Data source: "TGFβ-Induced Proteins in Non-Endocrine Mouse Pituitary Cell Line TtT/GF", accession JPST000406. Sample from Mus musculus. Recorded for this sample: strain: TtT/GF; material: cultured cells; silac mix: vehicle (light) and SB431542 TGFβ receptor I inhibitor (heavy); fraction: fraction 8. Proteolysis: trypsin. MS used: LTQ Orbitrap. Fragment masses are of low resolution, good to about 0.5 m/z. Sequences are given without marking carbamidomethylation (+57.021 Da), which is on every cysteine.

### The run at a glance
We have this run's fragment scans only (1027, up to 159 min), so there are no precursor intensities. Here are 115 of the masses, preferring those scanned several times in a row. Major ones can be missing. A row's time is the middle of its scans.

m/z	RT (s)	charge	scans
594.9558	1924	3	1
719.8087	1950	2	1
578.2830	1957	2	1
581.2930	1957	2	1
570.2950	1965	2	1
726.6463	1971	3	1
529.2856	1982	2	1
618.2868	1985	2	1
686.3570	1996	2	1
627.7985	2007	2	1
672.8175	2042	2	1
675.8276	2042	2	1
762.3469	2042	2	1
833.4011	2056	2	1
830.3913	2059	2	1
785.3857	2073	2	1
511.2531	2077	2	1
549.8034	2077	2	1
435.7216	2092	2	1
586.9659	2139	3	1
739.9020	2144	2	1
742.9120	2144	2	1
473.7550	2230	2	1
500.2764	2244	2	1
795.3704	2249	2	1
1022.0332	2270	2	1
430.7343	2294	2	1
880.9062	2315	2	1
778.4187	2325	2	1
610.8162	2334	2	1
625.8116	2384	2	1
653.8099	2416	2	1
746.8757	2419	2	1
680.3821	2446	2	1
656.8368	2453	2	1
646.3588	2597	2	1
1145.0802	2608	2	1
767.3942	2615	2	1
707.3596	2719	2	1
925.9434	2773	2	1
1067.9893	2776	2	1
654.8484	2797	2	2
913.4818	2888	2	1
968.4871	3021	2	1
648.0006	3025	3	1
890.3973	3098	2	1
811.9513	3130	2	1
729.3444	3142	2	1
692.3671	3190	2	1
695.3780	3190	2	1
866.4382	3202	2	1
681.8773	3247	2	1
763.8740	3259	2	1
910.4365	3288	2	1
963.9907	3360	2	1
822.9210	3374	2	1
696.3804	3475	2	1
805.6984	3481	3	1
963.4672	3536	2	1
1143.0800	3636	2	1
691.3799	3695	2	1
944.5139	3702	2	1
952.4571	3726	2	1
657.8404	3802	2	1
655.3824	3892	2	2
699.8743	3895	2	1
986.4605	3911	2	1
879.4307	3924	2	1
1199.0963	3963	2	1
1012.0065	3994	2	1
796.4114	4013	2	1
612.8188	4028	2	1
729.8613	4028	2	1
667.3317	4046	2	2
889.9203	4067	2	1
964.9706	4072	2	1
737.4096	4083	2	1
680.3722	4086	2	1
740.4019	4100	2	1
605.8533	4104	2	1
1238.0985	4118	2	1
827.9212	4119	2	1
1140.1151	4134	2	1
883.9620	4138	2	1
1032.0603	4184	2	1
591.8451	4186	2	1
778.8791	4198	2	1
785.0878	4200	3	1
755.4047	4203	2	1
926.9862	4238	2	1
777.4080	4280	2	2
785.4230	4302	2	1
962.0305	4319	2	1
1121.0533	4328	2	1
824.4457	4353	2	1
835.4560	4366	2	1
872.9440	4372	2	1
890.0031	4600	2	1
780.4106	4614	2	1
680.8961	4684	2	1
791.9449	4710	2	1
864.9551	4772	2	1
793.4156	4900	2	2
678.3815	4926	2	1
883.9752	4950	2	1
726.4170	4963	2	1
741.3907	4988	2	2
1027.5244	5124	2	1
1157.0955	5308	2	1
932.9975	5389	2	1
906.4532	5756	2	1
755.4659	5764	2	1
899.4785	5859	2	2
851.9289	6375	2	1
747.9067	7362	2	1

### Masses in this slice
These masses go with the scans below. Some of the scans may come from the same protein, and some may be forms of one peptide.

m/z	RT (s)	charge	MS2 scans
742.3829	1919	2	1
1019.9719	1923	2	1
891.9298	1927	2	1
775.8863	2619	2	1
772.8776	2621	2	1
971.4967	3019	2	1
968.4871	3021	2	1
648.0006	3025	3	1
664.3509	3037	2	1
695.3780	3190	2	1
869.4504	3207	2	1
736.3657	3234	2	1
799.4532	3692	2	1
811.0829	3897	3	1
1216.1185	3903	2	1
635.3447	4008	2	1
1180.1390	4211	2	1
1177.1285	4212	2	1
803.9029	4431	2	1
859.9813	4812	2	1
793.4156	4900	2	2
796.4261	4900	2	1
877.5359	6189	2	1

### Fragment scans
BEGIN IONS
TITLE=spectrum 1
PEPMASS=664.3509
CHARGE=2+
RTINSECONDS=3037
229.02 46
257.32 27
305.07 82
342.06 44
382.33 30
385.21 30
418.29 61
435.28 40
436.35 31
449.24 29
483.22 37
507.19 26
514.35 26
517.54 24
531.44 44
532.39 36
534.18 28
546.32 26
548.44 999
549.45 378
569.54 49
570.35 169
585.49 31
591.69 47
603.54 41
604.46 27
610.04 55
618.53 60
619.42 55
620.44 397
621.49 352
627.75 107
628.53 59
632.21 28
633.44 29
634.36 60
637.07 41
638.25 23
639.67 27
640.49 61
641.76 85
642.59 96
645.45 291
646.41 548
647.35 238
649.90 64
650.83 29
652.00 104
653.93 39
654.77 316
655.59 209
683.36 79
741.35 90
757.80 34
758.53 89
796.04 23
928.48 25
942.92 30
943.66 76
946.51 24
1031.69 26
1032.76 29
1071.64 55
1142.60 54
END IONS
Shortlist:
  NAAQFLLSTNDK[Label:13C(6)], 0.99
Interpreted peaks: 645.45 = b6 | 570.35 = y5 | 741.35 = b7-NH3 | 758.53 = b7 | 683.36 = y6 | 943.66 = y8 | 1071.64 = y9 | 483.22 = y4 | 532.39 = b5 | 385.21 = b4 | 382.33 = y3 | 257.32 = b3 | 514.35 = b5-H2O | 928.48 = b9-H2O | 946.51 = b9

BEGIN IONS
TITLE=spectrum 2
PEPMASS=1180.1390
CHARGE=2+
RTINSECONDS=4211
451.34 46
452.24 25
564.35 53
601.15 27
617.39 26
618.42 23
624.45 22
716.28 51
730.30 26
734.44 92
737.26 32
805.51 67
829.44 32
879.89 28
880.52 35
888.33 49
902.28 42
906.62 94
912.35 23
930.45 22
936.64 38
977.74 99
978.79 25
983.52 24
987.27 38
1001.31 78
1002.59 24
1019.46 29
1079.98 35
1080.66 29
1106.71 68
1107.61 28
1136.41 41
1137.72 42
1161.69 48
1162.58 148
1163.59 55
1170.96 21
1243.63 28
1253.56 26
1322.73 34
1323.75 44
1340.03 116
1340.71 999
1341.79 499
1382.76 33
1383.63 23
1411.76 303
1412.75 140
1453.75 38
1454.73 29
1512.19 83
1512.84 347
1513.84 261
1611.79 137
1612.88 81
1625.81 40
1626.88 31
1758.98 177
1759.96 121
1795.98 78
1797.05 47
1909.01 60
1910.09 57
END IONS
Shortlist:
  ISGETIFVTAPHEATAGIIGVNR[Label:13C(6)], 0.99
Interpreted peaks: 1340.71 = y13 | 1341.79 = y13+i | 1512.84 = y15 | 1411.76 = y14 | 1513.84 = y15+i | 1758.98 = y17 | 1412.75 = y14+i | 1611.79 = y16 | 1759.96 = y17+i | 977.74 = y10 | 906.62 = y9 | 734.44 = y7 | 1612.88 = y16+i | 1795.98 = b18 | 1106.71 = y11 | 805.51 = y8 | 1909.01 = b19 | 1910.09 = b19+i | 564.35 = y5 | 1797.05 = b18+i | 451.34 = y4 | 1323.75 = y13-NH3 | 1625.81 = b16 | 987.27 = y19(2+) | 1453.75 = b14 | 936.64 = y18(2+) | 1322.73 = y13-H2O | 1382.76 = b13 | 829.44 = b8-H2O | 1626.88 = b16+i | 1019.46 = b10 | 1454.73 = b14+i | 1243.63 = y12 | 1107.61 = y11+i | 879.89 = y17(2+) | 730.30 = b7-H2O | 1253.56 = b12 | 978.79 = y10+i | 1383.63 = b13+i | 930.45 = b9-H2O

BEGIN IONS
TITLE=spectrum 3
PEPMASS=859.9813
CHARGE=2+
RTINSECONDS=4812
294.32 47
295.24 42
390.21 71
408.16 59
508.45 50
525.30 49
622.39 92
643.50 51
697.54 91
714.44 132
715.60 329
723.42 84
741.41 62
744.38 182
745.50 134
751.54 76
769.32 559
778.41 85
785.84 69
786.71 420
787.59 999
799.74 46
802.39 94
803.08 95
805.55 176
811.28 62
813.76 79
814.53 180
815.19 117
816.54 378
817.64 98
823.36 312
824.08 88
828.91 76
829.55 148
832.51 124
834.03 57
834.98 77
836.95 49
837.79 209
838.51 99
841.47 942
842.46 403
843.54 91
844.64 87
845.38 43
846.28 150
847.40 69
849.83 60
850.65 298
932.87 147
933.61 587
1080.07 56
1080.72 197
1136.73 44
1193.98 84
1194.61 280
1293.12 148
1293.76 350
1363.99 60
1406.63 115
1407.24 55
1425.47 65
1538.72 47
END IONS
Shortlist:
  NPTIVNFPITNVDLR[Label:13C(6)], 0.99
Interpreted peaks: 933.61 = y8 | 1293.76 = y11 | 1194.61 = y10 | 1080.72 = y9 | 803.08 = y14(2+) | 622.39 = y5 or b6-NH3 | 723.42 = y6 | 408.16 = b4-H2O | 525.30 = b5 | 294.32 = y2

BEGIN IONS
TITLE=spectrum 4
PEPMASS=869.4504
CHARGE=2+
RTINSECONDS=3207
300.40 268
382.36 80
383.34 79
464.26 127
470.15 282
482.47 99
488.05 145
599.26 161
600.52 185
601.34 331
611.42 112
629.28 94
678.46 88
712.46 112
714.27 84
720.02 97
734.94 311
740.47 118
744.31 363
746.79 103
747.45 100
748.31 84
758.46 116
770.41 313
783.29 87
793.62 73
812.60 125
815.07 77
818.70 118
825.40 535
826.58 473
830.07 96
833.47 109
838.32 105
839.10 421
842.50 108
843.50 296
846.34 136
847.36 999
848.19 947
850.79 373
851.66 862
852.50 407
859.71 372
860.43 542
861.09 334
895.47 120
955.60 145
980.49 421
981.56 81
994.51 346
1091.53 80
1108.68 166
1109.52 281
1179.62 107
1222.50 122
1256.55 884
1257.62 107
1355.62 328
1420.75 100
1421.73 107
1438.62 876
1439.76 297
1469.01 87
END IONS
Shortlist:
  TPALVFEHVNNTDFK[Label:13C(6)], 0.99
Interpreted peaks: 1256.55 = y10 | 1438.62 = b13 | 860.43 = prec-H2O(2+) | 980.49 = y8 | 744.31 = y6 | 994.51 = b9 | 601.34 = a6 | 1355.62 = y11 | 770.41 = y13(2+) | 734.94 = y12(2+) | 1439.76 = b13+i | 843.50 = y7 | 1109.52 = y9 | 1108.68 = b10 | 464.26 = b5-H2O | 1222.50 = b11 | 895.47 = b8 | 758.46 = b7 | 611.42 = b6-H2O | 1421.73 = b13-NH3 | 1257.62 = y10+i | 1420.75 = b13-H2O | 720.02 = b13(2+) | 629.28 = b6 | 678.46 = y11(2+) | 981.56 = y8+i | 1091.53 = b10-NH3 or y9-H2O | 793.62 = b14(2+)

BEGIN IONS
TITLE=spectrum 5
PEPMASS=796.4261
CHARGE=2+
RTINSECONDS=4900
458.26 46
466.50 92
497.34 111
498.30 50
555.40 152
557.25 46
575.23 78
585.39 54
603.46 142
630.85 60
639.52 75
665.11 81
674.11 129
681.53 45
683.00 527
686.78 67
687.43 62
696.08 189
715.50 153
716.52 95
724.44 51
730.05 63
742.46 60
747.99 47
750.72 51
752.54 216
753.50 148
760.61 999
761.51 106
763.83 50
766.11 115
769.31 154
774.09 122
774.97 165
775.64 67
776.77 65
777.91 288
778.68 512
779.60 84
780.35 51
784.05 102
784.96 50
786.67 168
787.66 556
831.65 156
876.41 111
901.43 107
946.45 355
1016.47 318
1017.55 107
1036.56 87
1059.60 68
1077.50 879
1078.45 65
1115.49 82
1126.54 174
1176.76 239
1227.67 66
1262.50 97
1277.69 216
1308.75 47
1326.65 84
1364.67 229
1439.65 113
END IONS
Shortlist:
  NLSTVMDDIHTVLK[Label:13C(6)], 0.99
Interpreted peaks: 1077.50 = y9 | 787.66 = prec-H2O(2+) | 683.00 = y12(2+) | 946.45 = y8 | 1176.76 = y10 | 1364.67 = y12 | 1277.69 = y11 | 1126.54 = b10 | 831.65 = y7 | 603.46 = y5 | 1439.65 = b13 | 876.41 = b8 | 497.34 = b5-H2O | 466.50 = y4 | 1326.65 = b12 | 639.52 = y11(2+) | 1059.60 = y9-H2O | 1227.67 = b11 | 1078.45 = y9+i | 585.39 = y5-H2O | 1308.75 = b12-H2O

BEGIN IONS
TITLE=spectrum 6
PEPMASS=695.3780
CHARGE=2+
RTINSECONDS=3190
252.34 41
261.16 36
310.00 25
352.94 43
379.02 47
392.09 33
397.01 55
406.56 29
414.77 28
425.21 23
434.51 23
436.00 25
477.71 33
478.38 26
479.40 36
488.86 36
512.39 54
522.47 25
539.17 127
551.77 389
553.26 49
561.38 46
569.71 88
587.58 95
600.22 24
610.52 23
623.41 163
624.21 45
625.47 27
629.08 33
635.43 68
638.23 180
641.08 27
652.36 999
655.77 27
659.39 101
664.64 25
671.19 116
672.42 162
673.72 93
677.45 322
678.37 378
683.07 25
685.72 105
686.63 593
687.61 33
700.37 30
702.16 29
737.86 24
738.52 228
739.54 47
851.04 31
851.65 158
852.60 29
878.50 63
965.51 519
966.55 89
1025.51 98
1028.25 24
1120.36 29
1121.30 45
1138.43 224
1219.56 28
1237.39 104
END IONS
Shortlist:
  DTAHNLPEFIVK[Label:13C(6)], 0.99
Interpreted peaks: 652.36 = b6 | 686.63 = prec-H2O(2+) | 965.51 = y8 | 551.77 = y9(2+) | 738.52 = y6 | 1138.43 = b10 | 638.23 = y11(2+) | 623.41 = y5-H2O | 851.65 = y7 | 539.17 = b5 | 1025.51 = b9 | 587.58 = y10(2+) | 966.55 = y8+i | 635.43 = b6-NH3 | 878.50 = b8 | 512.39 = y4 | 739.54 = y6+i | 624.21 = y5-H2O+i | 252.34 = y2 | 852.60 = y7+i | 1219.56 = b11-H2O | 425.21 = b4

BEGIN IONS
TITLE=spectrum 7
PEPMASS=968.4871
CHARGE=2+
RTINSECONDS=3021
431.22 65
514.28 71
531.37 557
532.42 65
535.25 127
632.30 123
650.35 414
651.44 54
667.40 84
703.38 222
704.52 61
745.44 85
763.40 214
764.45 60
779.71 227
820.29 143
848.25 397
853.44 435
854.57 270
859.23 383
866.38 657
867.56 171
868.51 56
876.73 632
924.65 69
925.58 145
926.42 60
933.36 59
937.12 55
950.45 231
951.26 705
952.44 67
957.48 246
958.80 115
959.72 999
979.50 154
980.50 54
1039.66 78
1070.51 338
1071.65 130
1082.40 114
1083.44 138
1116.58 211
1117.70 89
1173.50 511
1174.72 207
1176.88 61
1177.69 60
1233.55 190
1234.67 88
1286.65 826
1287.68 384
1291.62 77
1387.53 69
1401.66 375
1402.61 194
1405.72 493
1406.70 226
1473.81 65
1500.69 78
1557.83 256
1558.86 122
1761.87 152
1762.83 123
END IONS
Shortlist:
  ALGHGVDLGHIYGDNLER, 0.99
Interpreted peaks: 959.72 = prec-H2O(2+) | 1286.65 = y11 | 866.38 = y7 | 876.73 = y16(2+) | 531.37 = y4 | 1173.50 = y10 | 1405.72 = b14 | 650.35 = b7 | 848.25 = y15(2+) | 1287.68 = y11+i | 1401.66 = y12 | 1070.51 = b11 | 1557.83 = y14 | 957.48 = b10 | 779.71 = y14(2+) | 1406.70 = b14+i | 703.38 = y6 | 763.40 = b8 | 1116.58 = y9 | 1402.61 = y12+i | 1233.55 = b12 | 867.56 = y7+i | 979.50 = y8 | 1761.87 = b17 | 820.29 = b9 | 1071.65 = b11+i | 535.25 = b6 | 1762.83 = b17+i | 632.30 = b7-H2O | 1558.86 = y14+i | 1117.70 = y9+i | 1234.67 = b12+i | 745.44 = b8-H2O | 1500.69 = y13 | 514.28 = y4-NH3 | 532.42 = y4+i | 704.52 = y6+i | 764.45 = b8+i | 980.50 = y8+i | 651.44 = b7+i

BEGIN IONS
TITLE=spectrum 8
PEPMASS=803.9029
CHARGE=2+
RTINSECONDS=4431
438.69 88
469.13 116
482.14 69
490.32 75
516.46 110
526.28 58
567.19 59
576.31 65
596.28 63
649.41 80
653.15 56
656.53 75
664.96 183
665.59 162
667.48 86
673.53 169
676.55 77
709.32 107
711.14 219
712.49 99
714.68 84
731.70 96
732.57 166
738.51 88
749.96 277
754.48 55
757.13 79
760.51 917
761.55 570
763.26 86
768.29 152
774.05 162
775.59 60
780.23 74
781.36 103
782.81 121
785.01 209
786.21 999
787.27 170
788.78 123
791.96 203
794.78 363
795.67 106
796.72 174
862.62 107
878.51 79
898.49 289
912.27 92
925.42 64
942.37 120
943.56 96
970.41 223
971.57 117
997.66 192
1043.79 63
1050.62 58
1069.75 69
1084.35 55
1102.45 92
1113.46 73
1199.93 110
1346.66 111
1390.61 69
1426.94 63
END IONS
Shortlist:
  FLFDSVSSQNMGLR[Label:13C(6)], 0.99
Interpreted peaks: 794.78 = prec-H2O(2+) | 898.49 = y8 | 997.66 = y9 | 1346.66 = y12 | 709.32 = b6 | 490.32 = y9-H2O(2+) | 482.14 = y4 | 596.28 = y5 | 1426.94 = b13

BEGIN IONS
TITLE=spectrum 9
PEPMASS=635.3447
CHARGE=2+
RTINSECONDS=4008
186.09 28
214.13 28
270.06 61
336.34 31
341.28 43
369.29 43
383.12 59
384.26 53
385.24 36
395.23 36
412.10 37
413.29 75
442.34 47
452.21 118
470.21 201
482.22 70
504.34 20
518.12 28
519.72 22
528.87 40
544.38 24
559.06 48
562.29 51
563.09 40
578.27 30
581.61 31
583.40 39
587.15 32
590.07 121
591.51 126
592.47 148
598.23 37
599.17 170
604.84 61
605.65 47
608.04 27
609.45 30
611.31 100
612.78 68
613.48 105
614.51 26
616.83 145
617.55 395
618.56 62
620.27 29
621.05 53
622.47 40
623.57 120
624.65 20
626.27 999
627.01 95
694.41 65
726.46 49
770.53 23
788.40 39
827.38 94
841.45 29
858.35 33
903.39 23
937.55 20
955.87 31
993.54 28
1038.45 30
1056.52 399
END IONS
Shortlist:
  NVTQTLMDTLK[Label:13C(6)], 0.99
Interpreted peaks: 626.27 = prec-H2O(2+) | 1056.52 = y9 | 613.48 = y5 | 827.38 = y7 | 482.22 = y4 | 726.46 = y6 | 788.40 = b7 | 1038.45 = y9-H2O | 186.09 = a2 | 214.13 = b2 | 614.51 = y5+i | 544.38 = b5 | 903.39 = b8 | 937.55 = y8-H2O

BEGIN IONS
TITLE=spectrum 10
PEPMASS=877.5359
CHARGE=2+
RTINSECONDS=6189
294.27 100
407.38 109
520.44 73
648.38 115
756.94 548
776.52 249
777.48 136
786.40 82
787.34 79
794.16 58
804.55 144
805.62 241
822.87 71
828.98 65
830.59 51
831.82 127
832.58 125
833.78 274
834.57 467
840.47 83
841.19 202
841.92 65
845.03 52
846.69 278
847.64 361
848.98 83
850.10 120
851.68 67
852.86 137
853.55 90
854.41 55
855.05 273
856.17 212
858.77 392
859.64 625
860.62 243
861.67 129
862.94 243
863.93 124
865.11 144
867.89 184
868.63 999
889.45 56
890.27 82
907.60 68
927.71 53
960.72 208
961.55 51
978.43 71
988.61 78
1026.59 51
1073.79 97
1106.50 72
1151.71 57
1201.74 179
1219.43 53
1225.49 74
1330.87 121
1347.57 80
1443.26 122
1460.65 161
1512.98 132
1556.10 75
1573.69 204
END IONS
Shortlist:
  QLPDVQLLAQQLLLR[Label:13C(6)], 0.99
Interpreted peaks: 868.63 = prec-H2O(2+) | 756.94 = y13(2+) | 847.64 = y7 | 776.52 = y6 | 960.72 = y8 | 1201.74 = y10 | 1460.65 = b13 | 804.55 = y14-H2O(2+) | 1512.98 = y13 | 1330.87 = b12-NH3 | 648.38 = y5 | 407.38 = y3 | 294.27 = y2 | 1073.79 = y9 | 1347.57 = b12 | 1556.10 = b14-H2O | 520.44 = y4 | 1106.50 = b10 | 978.43 = b9 | 907.60 = b8 | 889.45 = b8-H2O | 830.59 = y7-NH3

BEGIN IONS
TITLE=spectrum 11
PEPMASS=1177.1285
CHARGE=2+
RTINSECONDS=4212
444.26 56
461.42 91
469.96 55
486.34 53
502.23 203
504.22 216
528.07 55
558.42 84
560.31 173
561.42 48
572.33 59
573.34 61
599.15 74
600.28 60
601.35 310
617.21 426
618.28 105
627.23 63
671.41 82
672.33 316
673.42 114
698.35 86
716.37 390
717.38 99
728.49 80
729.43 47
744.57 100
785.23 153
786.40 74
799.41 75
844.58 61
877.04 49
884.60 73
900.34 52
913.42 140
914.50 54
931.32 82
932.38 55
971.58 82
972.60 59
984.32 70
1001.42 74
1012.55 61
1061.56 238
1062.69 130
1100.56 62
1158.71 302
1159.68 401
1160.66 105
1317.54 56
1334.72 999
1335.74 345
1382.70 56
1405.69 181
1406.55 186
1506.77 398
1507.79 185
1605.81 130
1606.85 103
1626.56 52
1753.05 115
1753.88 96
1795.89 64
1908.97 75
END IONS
Relative to scan 2, the neutral mass is about 6.02 Da lighter. Recurring here: scan 2's b13, b18 and b19. Shifted by that mass: that scan's y5 to 558.42, y7 to 728.49, y8 to 799.41, y10 to 971.58, y11 to 1100.56.
Shortlist:
  ISGETIFVTAPHEATAGIIGVNR, 0.99
Interpreted peaks: 1334.72 = y13 | 1506.77 = y15 | 1335.74 = y13+i | 601.35 = b6 | 1406.55 = y14+i | 1507.79 = y15+i | 1405.69 = y14 | 1605.81 = y16 | 1753.05 = y17 | 1606.85 = y16+i | 1753.88 = y17+i | 558.42 = y5 | 971.58 = y10 | 671.41 = y6 | 728.49 = y7 | 1908.97 = b19 | 799.41 = y8 | 1001.42 = b10-H2O | 984.32 = y19(2+) | 1795.89 = b18 | 1100.56 = y11 | 573.34 = a6 | 972.60 = y10+i | 1382.70 = b13 | 877.04 = y17(2+) | 729.43 = y7+i

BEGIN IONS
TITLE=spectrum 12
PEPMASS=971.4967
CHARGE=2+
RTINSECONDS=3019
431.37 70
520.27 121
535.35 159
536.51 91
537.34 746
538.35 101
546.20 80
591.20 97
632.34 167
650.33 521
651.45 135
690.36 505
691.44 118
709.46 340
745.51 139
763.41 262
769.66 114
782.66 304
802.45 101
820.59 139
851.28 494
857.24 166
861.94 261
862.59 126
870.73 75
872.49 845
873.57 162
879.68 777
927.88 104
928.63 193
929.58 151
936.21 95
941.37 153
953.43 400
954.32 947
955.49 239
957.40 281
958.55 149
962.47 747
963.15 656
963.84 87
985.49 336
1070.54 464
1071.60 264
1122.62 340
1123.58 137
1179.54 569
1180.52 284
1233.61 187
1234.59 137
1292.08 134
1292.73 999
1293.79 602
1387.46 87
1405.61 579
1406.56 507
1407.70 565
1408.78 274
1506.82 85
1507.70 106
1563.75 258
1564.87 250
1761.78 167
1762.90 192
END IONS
Against scan 7, this peptide measures about 6.02 Da heavier. Recurring here: that scan's b7, b8, b9, b10, b11, b12, b14 and b17. Shifted by that mass: scan 7's y4 to 537.34, y6 to 709.46, y7 to 872.49, y8 to 985.49, y9 to 1122.62.
Shortlist:
  ALGHGVDLGHIYGDNLER[Label:13C(6)], 0.99
Interpreted peaks: 1292.73 = y11 | 872.49 = y7 | 879.68 = y16(2+) | 962.47 = prec-H2O(2+) | 537.34 = y4 | 1293.79 = y11+i | 1405.61 = b14 | 1179.54 = y10 | 1407.70 = y12 | 650.33 = b7 | 1406.56 = b14+i | 851.28 = y15(2+) | 1070.54 = b11 | 709.46 = y6 | 1122.62 = y9 | 985.49 = y8 | 782.66 = y14(2+) | 1180.52 = y10+i | 957.40 = b10 | 1408.78 = y12+i | 1071.60 = b11+i | 763.41 = b8 | 1563.75 = y14 | 1564.87 = y14+i | 1762.90 = b17+i | 1233.61 = b12 | 632.34 = b7-H2O | 1761.78 = b17 | 873.57 = y7+i | 535.35 = b6 | 958.55 = b10+i | 820.59 = b9 | 745.51 = b8-H2O | 1123.58 = y9+i | 1234.59 = b12+i | 651.45 = b7+i | 520.27 = y4-NH3 | 538.35 = y4+i | 802.45 = b9-H2O | 936.21 = y17(2+) | 1506.82 = y13 | 870.73 = y16-H2O(2+)

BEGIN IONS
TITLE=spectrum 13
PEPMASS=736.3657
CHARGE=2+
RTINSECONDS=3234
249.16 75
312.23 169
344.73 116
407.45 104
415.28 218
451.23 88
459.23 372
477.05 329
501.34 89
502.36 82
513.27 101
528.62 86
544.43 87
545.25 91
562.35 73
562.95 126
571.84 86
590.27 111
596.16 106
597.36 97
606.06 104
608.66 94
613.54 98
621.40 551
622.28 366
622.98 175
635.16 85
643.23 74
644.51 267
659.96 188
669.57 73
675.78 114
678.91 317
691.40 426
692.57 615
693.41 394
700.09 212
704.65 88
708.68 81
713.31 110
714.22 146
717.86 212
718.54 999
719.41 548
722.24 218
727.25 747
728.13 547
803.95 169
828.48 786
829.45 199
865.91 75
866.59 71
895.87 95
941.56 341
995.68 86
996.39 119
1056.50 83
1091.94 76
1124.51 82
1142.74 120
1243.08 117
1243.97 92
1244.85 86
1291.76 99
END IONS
Shortlist:
  DITSNIHFEAYR[Label:13C(6)], 0.99
Interpreted peaks: 828.48 = y6 | 727.25 = prec-H2O(2+) | 691.40 = y5 | 941.56 = y7 | 678.91 = y11(2+) | 644.51 = b6 | 415.28 = y3 | 829.45 = y6+i | 312.23 = b3-H2O | 1142.74 = y9 | 513.27 = b5-H2O | 1291.76 = b11 | 544.43 = y4 | 528.62 = y8(2+) | 571.84 = y9(2+)

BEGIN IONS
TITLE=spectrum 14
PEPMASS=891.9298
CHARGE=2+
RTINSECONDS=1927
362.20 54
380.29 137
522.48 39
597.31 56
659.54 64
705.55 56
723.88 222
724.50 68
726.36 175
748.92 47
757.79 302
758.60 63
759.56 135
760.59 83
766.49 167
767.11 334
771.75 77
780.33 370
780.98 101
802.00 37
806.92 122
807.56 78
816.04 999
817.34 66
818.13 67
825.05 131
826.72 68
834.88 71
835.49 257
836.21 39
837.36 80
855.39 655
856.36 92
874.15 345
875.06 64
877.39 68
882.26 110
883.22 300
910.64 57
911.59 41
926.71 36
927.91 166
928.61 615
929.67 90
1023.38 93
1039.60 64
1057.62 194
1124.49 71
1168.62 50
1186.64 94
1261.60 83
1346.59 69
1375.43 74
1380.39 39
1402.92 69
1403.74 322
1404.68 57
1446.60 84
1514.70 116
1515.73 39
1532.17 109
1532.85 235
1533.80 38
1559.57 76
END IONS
Shortlist:
  IHEGCEEPATHNALAK[Label:13C(6)], 0.99
Interpreted peaks: 816.04 = b15(2+) | 855.39 = b7 | 928.61 = y9 | 780.33 = b14(2+) | 767.11 = y14(2+) | 1403.74 = y13 | 883.22 = prec-H2O(2+) | 835.49 = y15(2+) | 1532.85 = y14 | 723.88 = b13(2+) | 1057.62 = y10 | 726.36 = b6 | 380.29 = b3 | 1514.70 = y14-H2O | 1186.64 = y11 | 1023.38 = b9 | 856.36 = b7+i | 929.67 = y9+i | 1446.60 = b13 | 1261.60 = b11 | 837.36 = b7-H2O | 1124.49 = b10 | 1346.59 = y12 | 1039.60 = y10-H2O | 659.54 = y6 | 910.64 = y9-H2O | 1404.68 = y13+i | 597.31 = b5 | 362.20 = b3-H2O | 1168.62 = y11-H2O | 522.48 = y5 | 1533.80 = y14+i

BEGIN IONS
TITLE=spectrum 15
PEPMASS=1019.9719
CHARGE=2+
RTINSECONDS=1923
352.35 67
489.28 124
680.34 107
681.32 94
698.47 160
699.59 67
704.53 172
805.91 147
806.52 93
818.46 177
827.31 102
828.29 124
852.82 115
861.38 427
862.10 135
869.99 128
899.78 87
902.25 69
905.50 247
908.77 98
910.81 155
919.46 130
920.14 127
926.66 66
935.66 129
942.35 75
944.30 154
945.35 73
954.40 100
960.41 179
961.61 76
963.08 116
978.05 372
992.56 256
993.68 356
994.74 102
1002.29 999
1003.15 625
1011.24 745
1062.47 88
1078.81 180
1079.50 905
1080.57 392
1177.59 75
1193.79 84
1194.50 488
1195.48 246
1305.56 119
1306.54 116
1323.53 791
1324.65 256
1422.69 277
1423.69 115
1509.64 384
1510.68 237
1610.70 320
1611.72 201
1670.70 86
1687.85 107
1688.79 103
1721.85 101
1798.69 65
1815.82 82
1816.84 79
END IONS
Shortlist:
  NSVQTSVEDSSSNSQHQAK[Label:13C(6)], 0.99
Interpreted peaks: 1079.50 = y10 | 1323.53 = y12 | 1011.24 = prec-H2O(2+) | 1194.50 = y11 | 1080.57 = y10+i | 1509.64 = y14 | 1610.70 = y15 | 1422.69 = y13 | 992.56 = y9 | 1324.65 = y12+i | 905.50 = y8 | 1195.48 = y11+i | 1510.68 = y14+i | 1611.72 = y15+i | 960.41 = b9 | 818.46 = y7 | 704.53 = y6 | 698.47 = b7-H2O | 805.91 = y15(2+) | 919.46 = y17(2+) | 869.99 = y16(2+) | 489.28 = y4 | 828.29 = b8-NH3 | 1305.56 = y12-H2O | 963.08 = y18(2+) | 1423.69 = y13+i | 1687.85 = b16 | 1688.79 = b16+i | 827.31 = b8-H2O | 1721.85 = y16-NH3 | 1062.47 = y10-NH3 | 1670.70 = b16-NH3 | 1815.82 = b17 | 1816.84 = b17+i | 961.61 = b9+i | 942.35 = b9-H2O | 1177.59 = y11-NH3 | 699.59 = b7-H2O+i | 352.35 = y3 | 1798.69 = b17-NH3

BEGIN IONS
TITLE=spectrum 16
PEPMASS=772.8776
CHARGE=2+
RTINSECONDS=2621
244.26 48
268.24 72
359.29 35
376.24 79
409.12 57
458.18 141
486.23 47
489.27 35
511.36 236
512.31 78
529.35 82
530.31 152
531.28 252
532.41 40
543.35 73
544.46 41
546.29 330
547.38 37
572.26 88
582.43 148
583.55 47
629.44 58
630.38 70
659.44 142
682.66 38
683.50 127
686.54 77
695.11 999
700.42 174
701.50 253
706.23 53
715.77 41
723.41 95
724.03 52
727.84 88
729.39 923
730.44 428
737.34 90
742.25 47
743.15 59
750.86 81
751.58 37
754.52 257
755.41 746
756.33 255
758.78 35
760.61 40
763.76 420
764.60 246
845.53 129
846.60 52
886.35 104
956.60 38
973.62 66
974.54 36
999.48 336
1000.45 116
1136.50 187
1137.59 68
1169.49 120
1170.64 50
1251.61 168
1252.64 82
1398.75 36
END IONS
Shortlist:
  VGHDYQWIGLNDK, 0.99
Interpreted peaks: 695.11 = y11(2+) | 763.76 = prec-H2O(2+) | 999.48 = b8 | 546.29 = y5 | 1136.50 = y9 | 700.42 = b6 | 1251.61 = y10 | 659.44 = y6 | 845.53 = y7 | 1169.49 = b10 | 1000.45 = b8+i | 886.35 = b7 | 723.41 = y12(2+) | 572.26 = b5 | 1252.64 = y10+i | 376.24 = y3 | 1137.59 = y9+i | 973.62 = y8 | 409.12 = b4 | 846.60 = y7+i | 1170.64 = b10+i | 244.26 = y2-H2O | 956.60 = y8-NH3 | 547.38 = y5+i | 1398.75 = b12 | 974.54 = y8+i | 489.27 = y4 | 359.29 = y3-NH3

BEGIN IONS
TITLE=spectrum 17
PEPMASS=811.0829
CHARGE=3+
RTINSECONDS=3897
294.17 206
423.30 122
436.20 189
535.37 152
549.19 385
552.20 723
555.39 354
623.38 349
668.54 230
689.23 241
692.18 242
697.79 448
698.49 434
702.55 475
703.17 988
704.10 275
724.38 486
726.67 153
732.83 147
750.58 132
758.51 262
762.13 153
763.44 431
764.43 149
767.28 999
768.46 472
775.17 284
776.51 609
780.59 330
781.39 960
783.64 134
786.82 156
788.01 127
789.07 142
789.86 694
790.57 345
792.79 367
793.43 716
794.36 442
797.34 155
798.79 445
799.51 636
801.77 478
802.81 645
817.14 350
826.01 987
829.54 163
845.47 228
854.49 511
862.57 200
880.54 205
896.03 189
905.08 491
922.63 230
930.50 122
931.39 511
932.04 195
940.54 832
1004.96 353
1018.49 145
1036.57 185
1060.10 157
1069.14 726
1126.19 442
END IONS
Shortlist:
  STEPCAHLLVSSIGVVGTAEQNR[Label:13C(6)], 0.99
Interpreted peaks: 826.01 = b16(2+) | 781.39 = y7 | 940.54 = b19(2+) | 1069.14 = b21(2+) | 552.20 = y4 | 776.51 = b15(2+) | 854.49 = b17(2+) | 905.08 = b18(2+) | 724.38 = y6 | 1126.19 = b22(2+) | 698.49 = b13(2+) | 1004.96 = b20(2+) | 623.38 = y5 | 845.47 = b17-H2O(2+) | 880.54 = y8 | 896.03 = b18-H2O(2+) | 1036.57 = y10 | 1060.10 = b21-H2O(2+) | 726.67 = b14(2+) | 1018.49 = y10-H2O | 423.30 = y3

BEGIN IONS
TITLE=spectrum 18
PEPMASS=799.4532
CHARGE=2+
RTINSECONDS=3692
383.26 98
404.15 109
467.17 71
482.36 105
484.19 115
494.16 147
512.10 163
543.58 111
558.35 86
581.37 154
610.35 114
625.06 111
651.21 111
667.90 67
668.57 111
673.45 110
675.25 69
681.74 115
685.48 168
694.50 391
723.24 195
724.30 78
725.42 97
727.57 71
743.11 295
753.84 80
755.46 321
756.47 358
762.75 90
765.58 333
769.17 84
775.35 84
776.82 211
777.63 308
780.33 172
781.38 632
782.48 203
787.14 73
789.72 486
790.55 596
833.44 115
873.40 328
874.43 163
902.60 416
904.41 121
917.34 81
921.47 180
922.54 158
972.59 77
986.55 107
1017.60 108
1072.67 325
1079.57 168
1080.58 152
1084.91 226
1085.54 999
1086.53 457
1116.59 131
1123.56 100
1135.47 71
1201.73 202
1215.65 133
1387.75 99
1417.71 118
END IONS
Shortlist:
  LPSVEGLHAIVVSDR[Label:13C(6)], 0.99
Interpreted peaks: 790.55 = prec-H2O(2+) | 902.60 = y8 | 694.50 = y6 | 765.58 = y7 | 1072.67 = y10 | 743.11 = y14(2+) | 1201.73 = y11 | 581.37 = y5 | 1215.65 = b12 | 1116.59 = b11 | 904.41 = b9 | 1417.71 = b14 | 833.44 = b8 | 651.21 = y12(2+) | 1017.60 = b10 | 482.36 = y4 | 1387.75 = y13 | 383.26 = y3

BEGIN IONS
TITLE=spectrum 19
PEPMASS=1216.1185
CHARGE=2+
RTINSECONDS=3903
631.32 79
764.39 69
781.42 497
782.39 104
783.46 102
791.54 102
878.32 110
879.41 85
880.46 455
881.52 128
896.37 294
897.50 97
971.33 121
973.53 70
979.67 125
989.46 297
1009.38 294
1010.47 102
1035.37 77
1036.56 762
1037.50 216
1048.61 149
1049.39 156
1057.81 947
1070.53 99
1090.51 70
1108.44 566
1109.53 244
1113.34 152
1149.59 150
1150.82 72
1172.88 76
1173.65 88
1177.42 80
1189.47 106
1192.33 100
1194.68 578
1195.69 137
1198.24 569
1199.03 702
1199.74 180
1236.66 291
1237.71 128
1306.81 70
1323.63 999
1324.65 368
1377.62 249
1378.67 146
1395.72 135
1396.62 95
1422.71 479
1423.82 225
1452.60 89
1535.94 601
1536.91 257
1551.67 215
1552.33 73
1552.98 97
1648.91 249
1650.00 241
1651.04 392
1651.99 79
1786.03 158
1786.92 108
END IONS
Same neutral mass as scan 17, at another charge and at about the same time. Recurring here: that scan's y7, y8 and y10.
Shortlist:
  STEPCAHLLVSSIGVVGTAEQNR[Label:13C(6)], 0.99
Interpreted peaks: 1323.63 = y13 | 1057.81 = y20(2+) | 1036.56 = y10 | 1535.94 = y15 | 1108.44 = b10 | 781.42 = y7 | 1422.71 = y14 | 880.46 = y8 | 1324.65 = y13+i | 1009.38 = b9 | 896.37 = b8 | 1236.66 = y12 | 1536.91 = y15+i | 1648.91 = y16 | 1377.62 = b13-H2O | 1109.53 = b10+i | 1650.00 = y16+i | 1423.82 = y14+i | 1037.50 = y10+i | 1551.67 = b15 | 1786.03 = y17 | 1149.59 = y11 | 1378.67 = b13-H2O+i | 1395.72 = b13 | 1237.71 = y12+i | 881.52 = y8+i | 878.32 = b8-H2O | 1786.92 = y17+i | 782.39 = y7+i | 1010.47 = b9+i | 897.50 = b8+i | 1396.62 = b13+i | 1452.60 = b14 | 1172.88 = y22(2+) | 1306.81 = y13-NH3 | 1090.51 = b10-H2O | 764.39 = y7-NH3

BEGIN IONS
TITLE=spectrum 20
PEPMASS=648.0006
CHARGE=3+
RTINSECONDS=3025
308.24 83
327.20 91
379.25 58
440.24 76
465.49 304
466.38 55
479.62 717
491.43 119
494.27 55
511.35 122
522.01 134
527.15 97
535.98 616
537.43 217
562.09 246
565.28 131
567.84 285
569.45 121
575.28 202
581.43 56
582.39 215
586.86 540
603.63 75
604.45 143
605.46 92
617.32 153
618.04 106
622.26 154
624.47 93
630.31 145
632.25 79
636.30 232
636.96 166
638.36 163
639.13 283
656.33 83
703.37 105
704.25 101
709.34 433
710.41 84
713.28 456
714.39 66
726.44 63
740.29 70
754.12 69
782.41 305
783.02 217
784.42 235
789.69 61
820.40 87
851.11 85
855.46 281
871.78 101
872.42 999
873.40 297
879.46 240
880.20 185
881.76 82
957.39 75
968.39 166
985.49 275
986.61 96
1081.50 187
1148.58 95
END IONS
Same neutral mass as scan 12, in a different charge state and at about the same time. The peaks in common include scan 12's b10, y4, y6, y7, y8, y14(2+), y15(2+) and y16(2+).
Shortlist:
  ALGHGVDLGHIYGDNLER[Label:13C(6)], 0.99
Interpreted peaks: 872.42 = y7 | 479.62 = b10(2+) | 535.98 = b11(2+) | 586.86 = y16(3+) | 709.34 = y6 | 782.41 = y14(2+) | 873.40 = y7+i | 567.84 = y15(3+) | 855.46 = y7-NH3 | 985.49 = y8 | 879.46 = y16(2+) | 537.43 = y4 | 968.39 = y8-NH3 | 636.96 = b13-H2O(2+) | 617.32 = b12(2+) | 703.37 = b14(2+) | 986.61 = y8+i | 624.47 = y17(3+) | 820.40 = b9 | 851.11 = y15(2+) | 710.41 = y6+i | 881.76 = b17(2+) | 632.25 = b7-H2O | 957.39 = b10 | 754.12 = y13(2+) | 379.25 = b4 | 581.43 = y10-H2O(2+)

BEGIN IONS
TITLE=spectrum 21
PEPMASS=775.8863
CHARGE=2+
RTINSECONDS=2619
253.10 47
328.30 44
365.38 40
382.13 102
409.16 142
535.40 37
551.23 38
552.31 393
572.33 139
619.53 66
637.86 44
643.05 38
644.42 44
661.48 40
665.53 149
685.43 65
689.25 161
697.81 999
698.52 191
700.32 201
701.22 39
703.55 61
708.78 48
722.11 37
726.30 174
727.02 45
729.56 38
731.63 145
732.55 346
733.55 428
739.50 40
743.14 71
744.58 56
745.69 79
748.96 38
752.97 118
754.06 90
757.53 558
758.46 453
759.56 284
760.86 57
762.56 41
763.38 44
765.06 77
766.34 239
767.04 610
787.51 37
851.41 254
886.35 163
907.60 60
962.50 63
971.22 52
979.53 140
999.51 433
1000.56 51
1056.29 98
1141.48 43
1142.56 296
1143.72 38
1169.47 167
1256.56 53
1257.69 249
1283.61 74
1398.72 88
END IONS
Relative to scan 16, the neutral mass is about 6.02 Da heavier. The peaks in common include that scan's b4, b5, b6, b7, b8, b10 and b12. Shifted by that mass: that scan's y3 to 382.13, y5 to 552.31, y6 to 665.53, y7 to 851.41, y8 to 979.53.
Shortlist:
  VGHDYQWIGLNDK[Label:13C(6)], 0.99
Interpreted peaks: 697.81 = y11(2+) | 767.04 = prec-H2O(2+) | 999.51 = b8 | 552.31 = y5 | 1142.56 = y9 | 851.41 = y7 | 1257.69 = y10 | 700.32 = b6 | 726.30 = y12(2+) | 1169.47 = b10 | 886.35 = b7 | 665.53 = y6 | 409.16 = b4 | 979.53 = y8 | 572.33 = b5 | 382.13 = y3 | 1398.72 = b12 | 1283.61 = b11 | 962.50 = y8-NH3 | 1000.56 = b8+i | 701.22 = b6+i | 1143.72 = y9+i

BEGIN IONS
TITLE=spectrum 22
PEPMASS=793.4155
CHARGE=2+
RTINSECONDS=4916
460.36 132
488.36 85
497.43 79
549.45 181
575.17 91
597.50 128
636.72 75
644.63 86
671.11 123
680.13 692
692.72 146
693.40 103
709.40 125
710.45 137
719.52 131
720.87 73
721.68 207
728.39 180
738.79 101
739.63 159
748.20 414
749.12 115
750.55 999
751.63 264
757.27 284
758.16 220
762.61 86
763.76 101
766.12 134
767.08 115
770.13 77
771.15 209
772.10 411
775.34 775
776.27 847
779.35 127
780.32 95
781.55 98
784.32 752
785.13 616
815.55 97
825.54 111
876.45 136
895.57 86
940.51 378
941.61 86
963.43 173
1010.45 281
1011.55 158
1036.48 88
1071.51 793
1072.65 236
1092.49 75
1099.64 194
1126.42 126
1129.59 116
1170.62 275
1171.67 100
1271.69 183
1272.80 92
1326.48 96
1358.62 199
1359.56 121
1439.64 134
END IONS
Compared with scan 5, this peptide measures about 6.02 Da lighter. The peaks in common include scan 5's b8, b10 and b13. Shifted by that mass: that scan's y4 to 460.36, y5 to 597.50, y7 to 825.54, y8 to 940.51, y9 to 1071.51.
Shortlist:
  NLSTVMDDIHTVLK, 0.99
Interpreted peaks: 1071.51 = y9 | 784.32 = prec-H2O(2+) | 680.13 = y12(2+) | 940.51 = y8 | 1170.62 = y10 | 1072.65 = y9+i | 1358.62 = y12 | 1271.69 = y11 | 710.45 = y6 | 876.45 = b8 | 1439.64 = b13 | 460.36 = y4 | 597.50 = y5 | 1126.42 = b10 | 1359.56 = y12+i | 825.54 = y7 | 693.40 = y6-NH3 | 1171.67 = y10+i | 1272.80 = y11+i | 941.61 = y8+i | 497.43 = b5-H2O | 636.72 = y11(2+)

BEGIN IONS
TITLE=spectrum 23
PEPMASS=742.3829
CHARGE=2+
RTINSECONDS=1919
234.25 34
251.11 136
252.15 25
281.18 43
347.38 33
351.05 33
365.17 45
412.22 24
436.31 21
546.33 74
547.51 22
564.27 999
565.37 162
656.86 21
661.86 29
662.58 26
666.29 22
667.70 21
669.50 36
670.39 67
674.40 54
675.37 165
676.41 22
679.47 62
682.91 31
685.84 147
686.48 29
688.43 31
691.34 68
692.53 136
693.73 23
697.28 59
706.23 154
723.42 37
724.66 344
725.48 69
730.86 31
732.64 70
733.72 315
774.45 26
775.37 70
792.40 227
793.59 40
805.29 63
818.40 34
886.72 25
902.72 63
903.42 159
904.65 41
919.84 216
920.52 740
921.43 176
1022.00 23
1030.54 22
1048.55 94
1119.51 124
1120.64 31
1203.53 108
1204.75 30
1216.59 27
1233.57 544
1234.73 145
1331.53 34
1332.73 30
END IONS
Shortlist:
  IHNAENIQPGEQK[Label:13C(6)], 0.99
Interpreted peaks: 564.27 = y5 | 920.52 = b8 | 1233.57 = y11 | 733.72 = prec-H2O(2+) | 792.40 = b7 | 921.43 = b8+i | 675.37 = y6-NH3 | 903.42 = b8-NH3 | 685.84 = y12(2+) | 1234.73 = y11+i | 251.11 = b2 | 692.53 = y6 | 1119.51 = y10 | 1203.53 = b11 | 1048.55 = y9 | 546.33 = y5-H2O | 775.37 = b7-NH3 | 679.47 = b6 | 674.40 = y6-H2O | 365.17 = b3 | 281.18 = y2 | 793.59 = b7+i | 1331.53 = b12 | 1120.64 = y10+i | 1216.59 = y11-NH3 | 774.45 = b7-H2O | 693.73 = y6+i | 1030.54 = y9-H2O | 676.41 = y6-NH3+i | 547.51 = y5-H2O+i | 436.31 = b4

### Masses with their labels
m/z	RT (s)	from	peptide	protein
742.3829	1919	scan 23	IHNAENIQPGEQK[Label:13C(6)]	Eif4g1
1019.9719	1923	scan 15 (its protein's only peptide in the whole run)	NSVQTSVEDSSSNSQHQAK[Label:13C(6)]	Ddx20 (rests on one peptide)
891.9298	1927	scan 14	IHEGCEEPATHNALAK[Label:13C(6)]	Cltc
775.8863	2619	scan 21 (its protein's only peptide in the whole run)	VGHDYQWIGLNDK[Label:13C(6)]	Vcan (rests on one peptide)
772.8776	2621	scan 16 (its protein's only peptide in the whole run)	VGHDYQWIGLNDK	Vcan (rests on one peptide)
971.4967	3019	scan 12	ALGHGVDLGHIYGDNLER[Label:13C(6)]	Ptgs1
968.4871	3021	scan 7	ALGHGVDLGHIYGDNLER	Ptgs1
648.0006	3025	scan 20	ALGHGVDLGHIYGDNLER[Label:13C(6)]	Ptgs1
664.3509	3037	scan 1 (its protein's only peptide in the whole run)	NAAQFLLSTNDK[Label:13C(6)]	Ppp2r2a (rests on one peptide)
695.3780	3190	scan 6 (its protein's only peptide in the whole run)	DTAHNLPEFIVK[Label:13C(6)]	Plxnb2 (rests on one peptide)
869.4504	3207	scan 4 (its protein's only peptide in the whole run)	TPALVFEHVNNTDFK[Label:13C(6)]	Csnk2a1 (rests on one peptide)
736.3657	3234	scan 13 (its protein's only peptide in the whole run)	DITSNIHFEAYR[Label:13C(6)]	Septin9 (rests on one peptide)
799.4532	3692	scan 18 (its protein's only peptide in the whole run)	LPSVEGLHAIVVSDR[Label:13C(6)]	Lamtor3 (rests on one peptide)
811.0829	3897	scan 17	STEPCAHLLVSSIGVVGTAEQNR[Label:13C(6)]	glutathione transferase (G3UYJ7)
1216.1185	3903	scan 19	STEPCAHLLVSSIGVVGTAEQNR[Label:13C(6)]	glutathione transferase (G3UYJ7)
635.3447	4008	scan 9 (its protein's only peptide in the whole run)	NVTQTLMDTLK[Label:13C(6)]	Rab3gap2 (rests on one peptide)
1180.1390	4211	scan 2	ISGETIFVTAPHEATAGIIGVNR[Label:13C(6)]	Cltc
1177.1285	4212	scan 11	ISGETIFVTAPHEATAGIIGVNR	Cltc
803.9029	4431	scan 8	FLFDSVSSQNMGLR[Label:13C(6)]	Ipo5
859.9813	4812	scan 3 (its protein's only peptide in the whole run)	NPTIVNFPITNVDLR[Label:13C(6)]	Usp39 (rests on one peptide)
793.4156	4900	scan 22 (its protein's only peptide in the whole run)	NLSTVMDDIHTVLK	Ccar1 (rests on one peptide)
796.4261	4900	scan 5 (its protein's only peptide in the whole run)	NLSTVMDDIHTVLK[Label:13C(6)]	Ccar1 (rests on one peptide)
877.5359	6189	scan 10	QLPDVQLLAQQLLLR[Label:13C(6)]	Ptgs1

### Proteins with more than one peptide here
- Scans 2, 11 and 14: 2 peptides of Clathrin heavy chain 1 (Cltc, Q68FD5). These scans cover residues 298-320 and 866-881 of its 1675 residues.
- Scans 7, 10, 12 and 20: 2 peptides of Prostaglandin G/H synthase 1 (Ptgs1, P22437). These scans cover residues 172-186 and 225-242 of its 602 residues.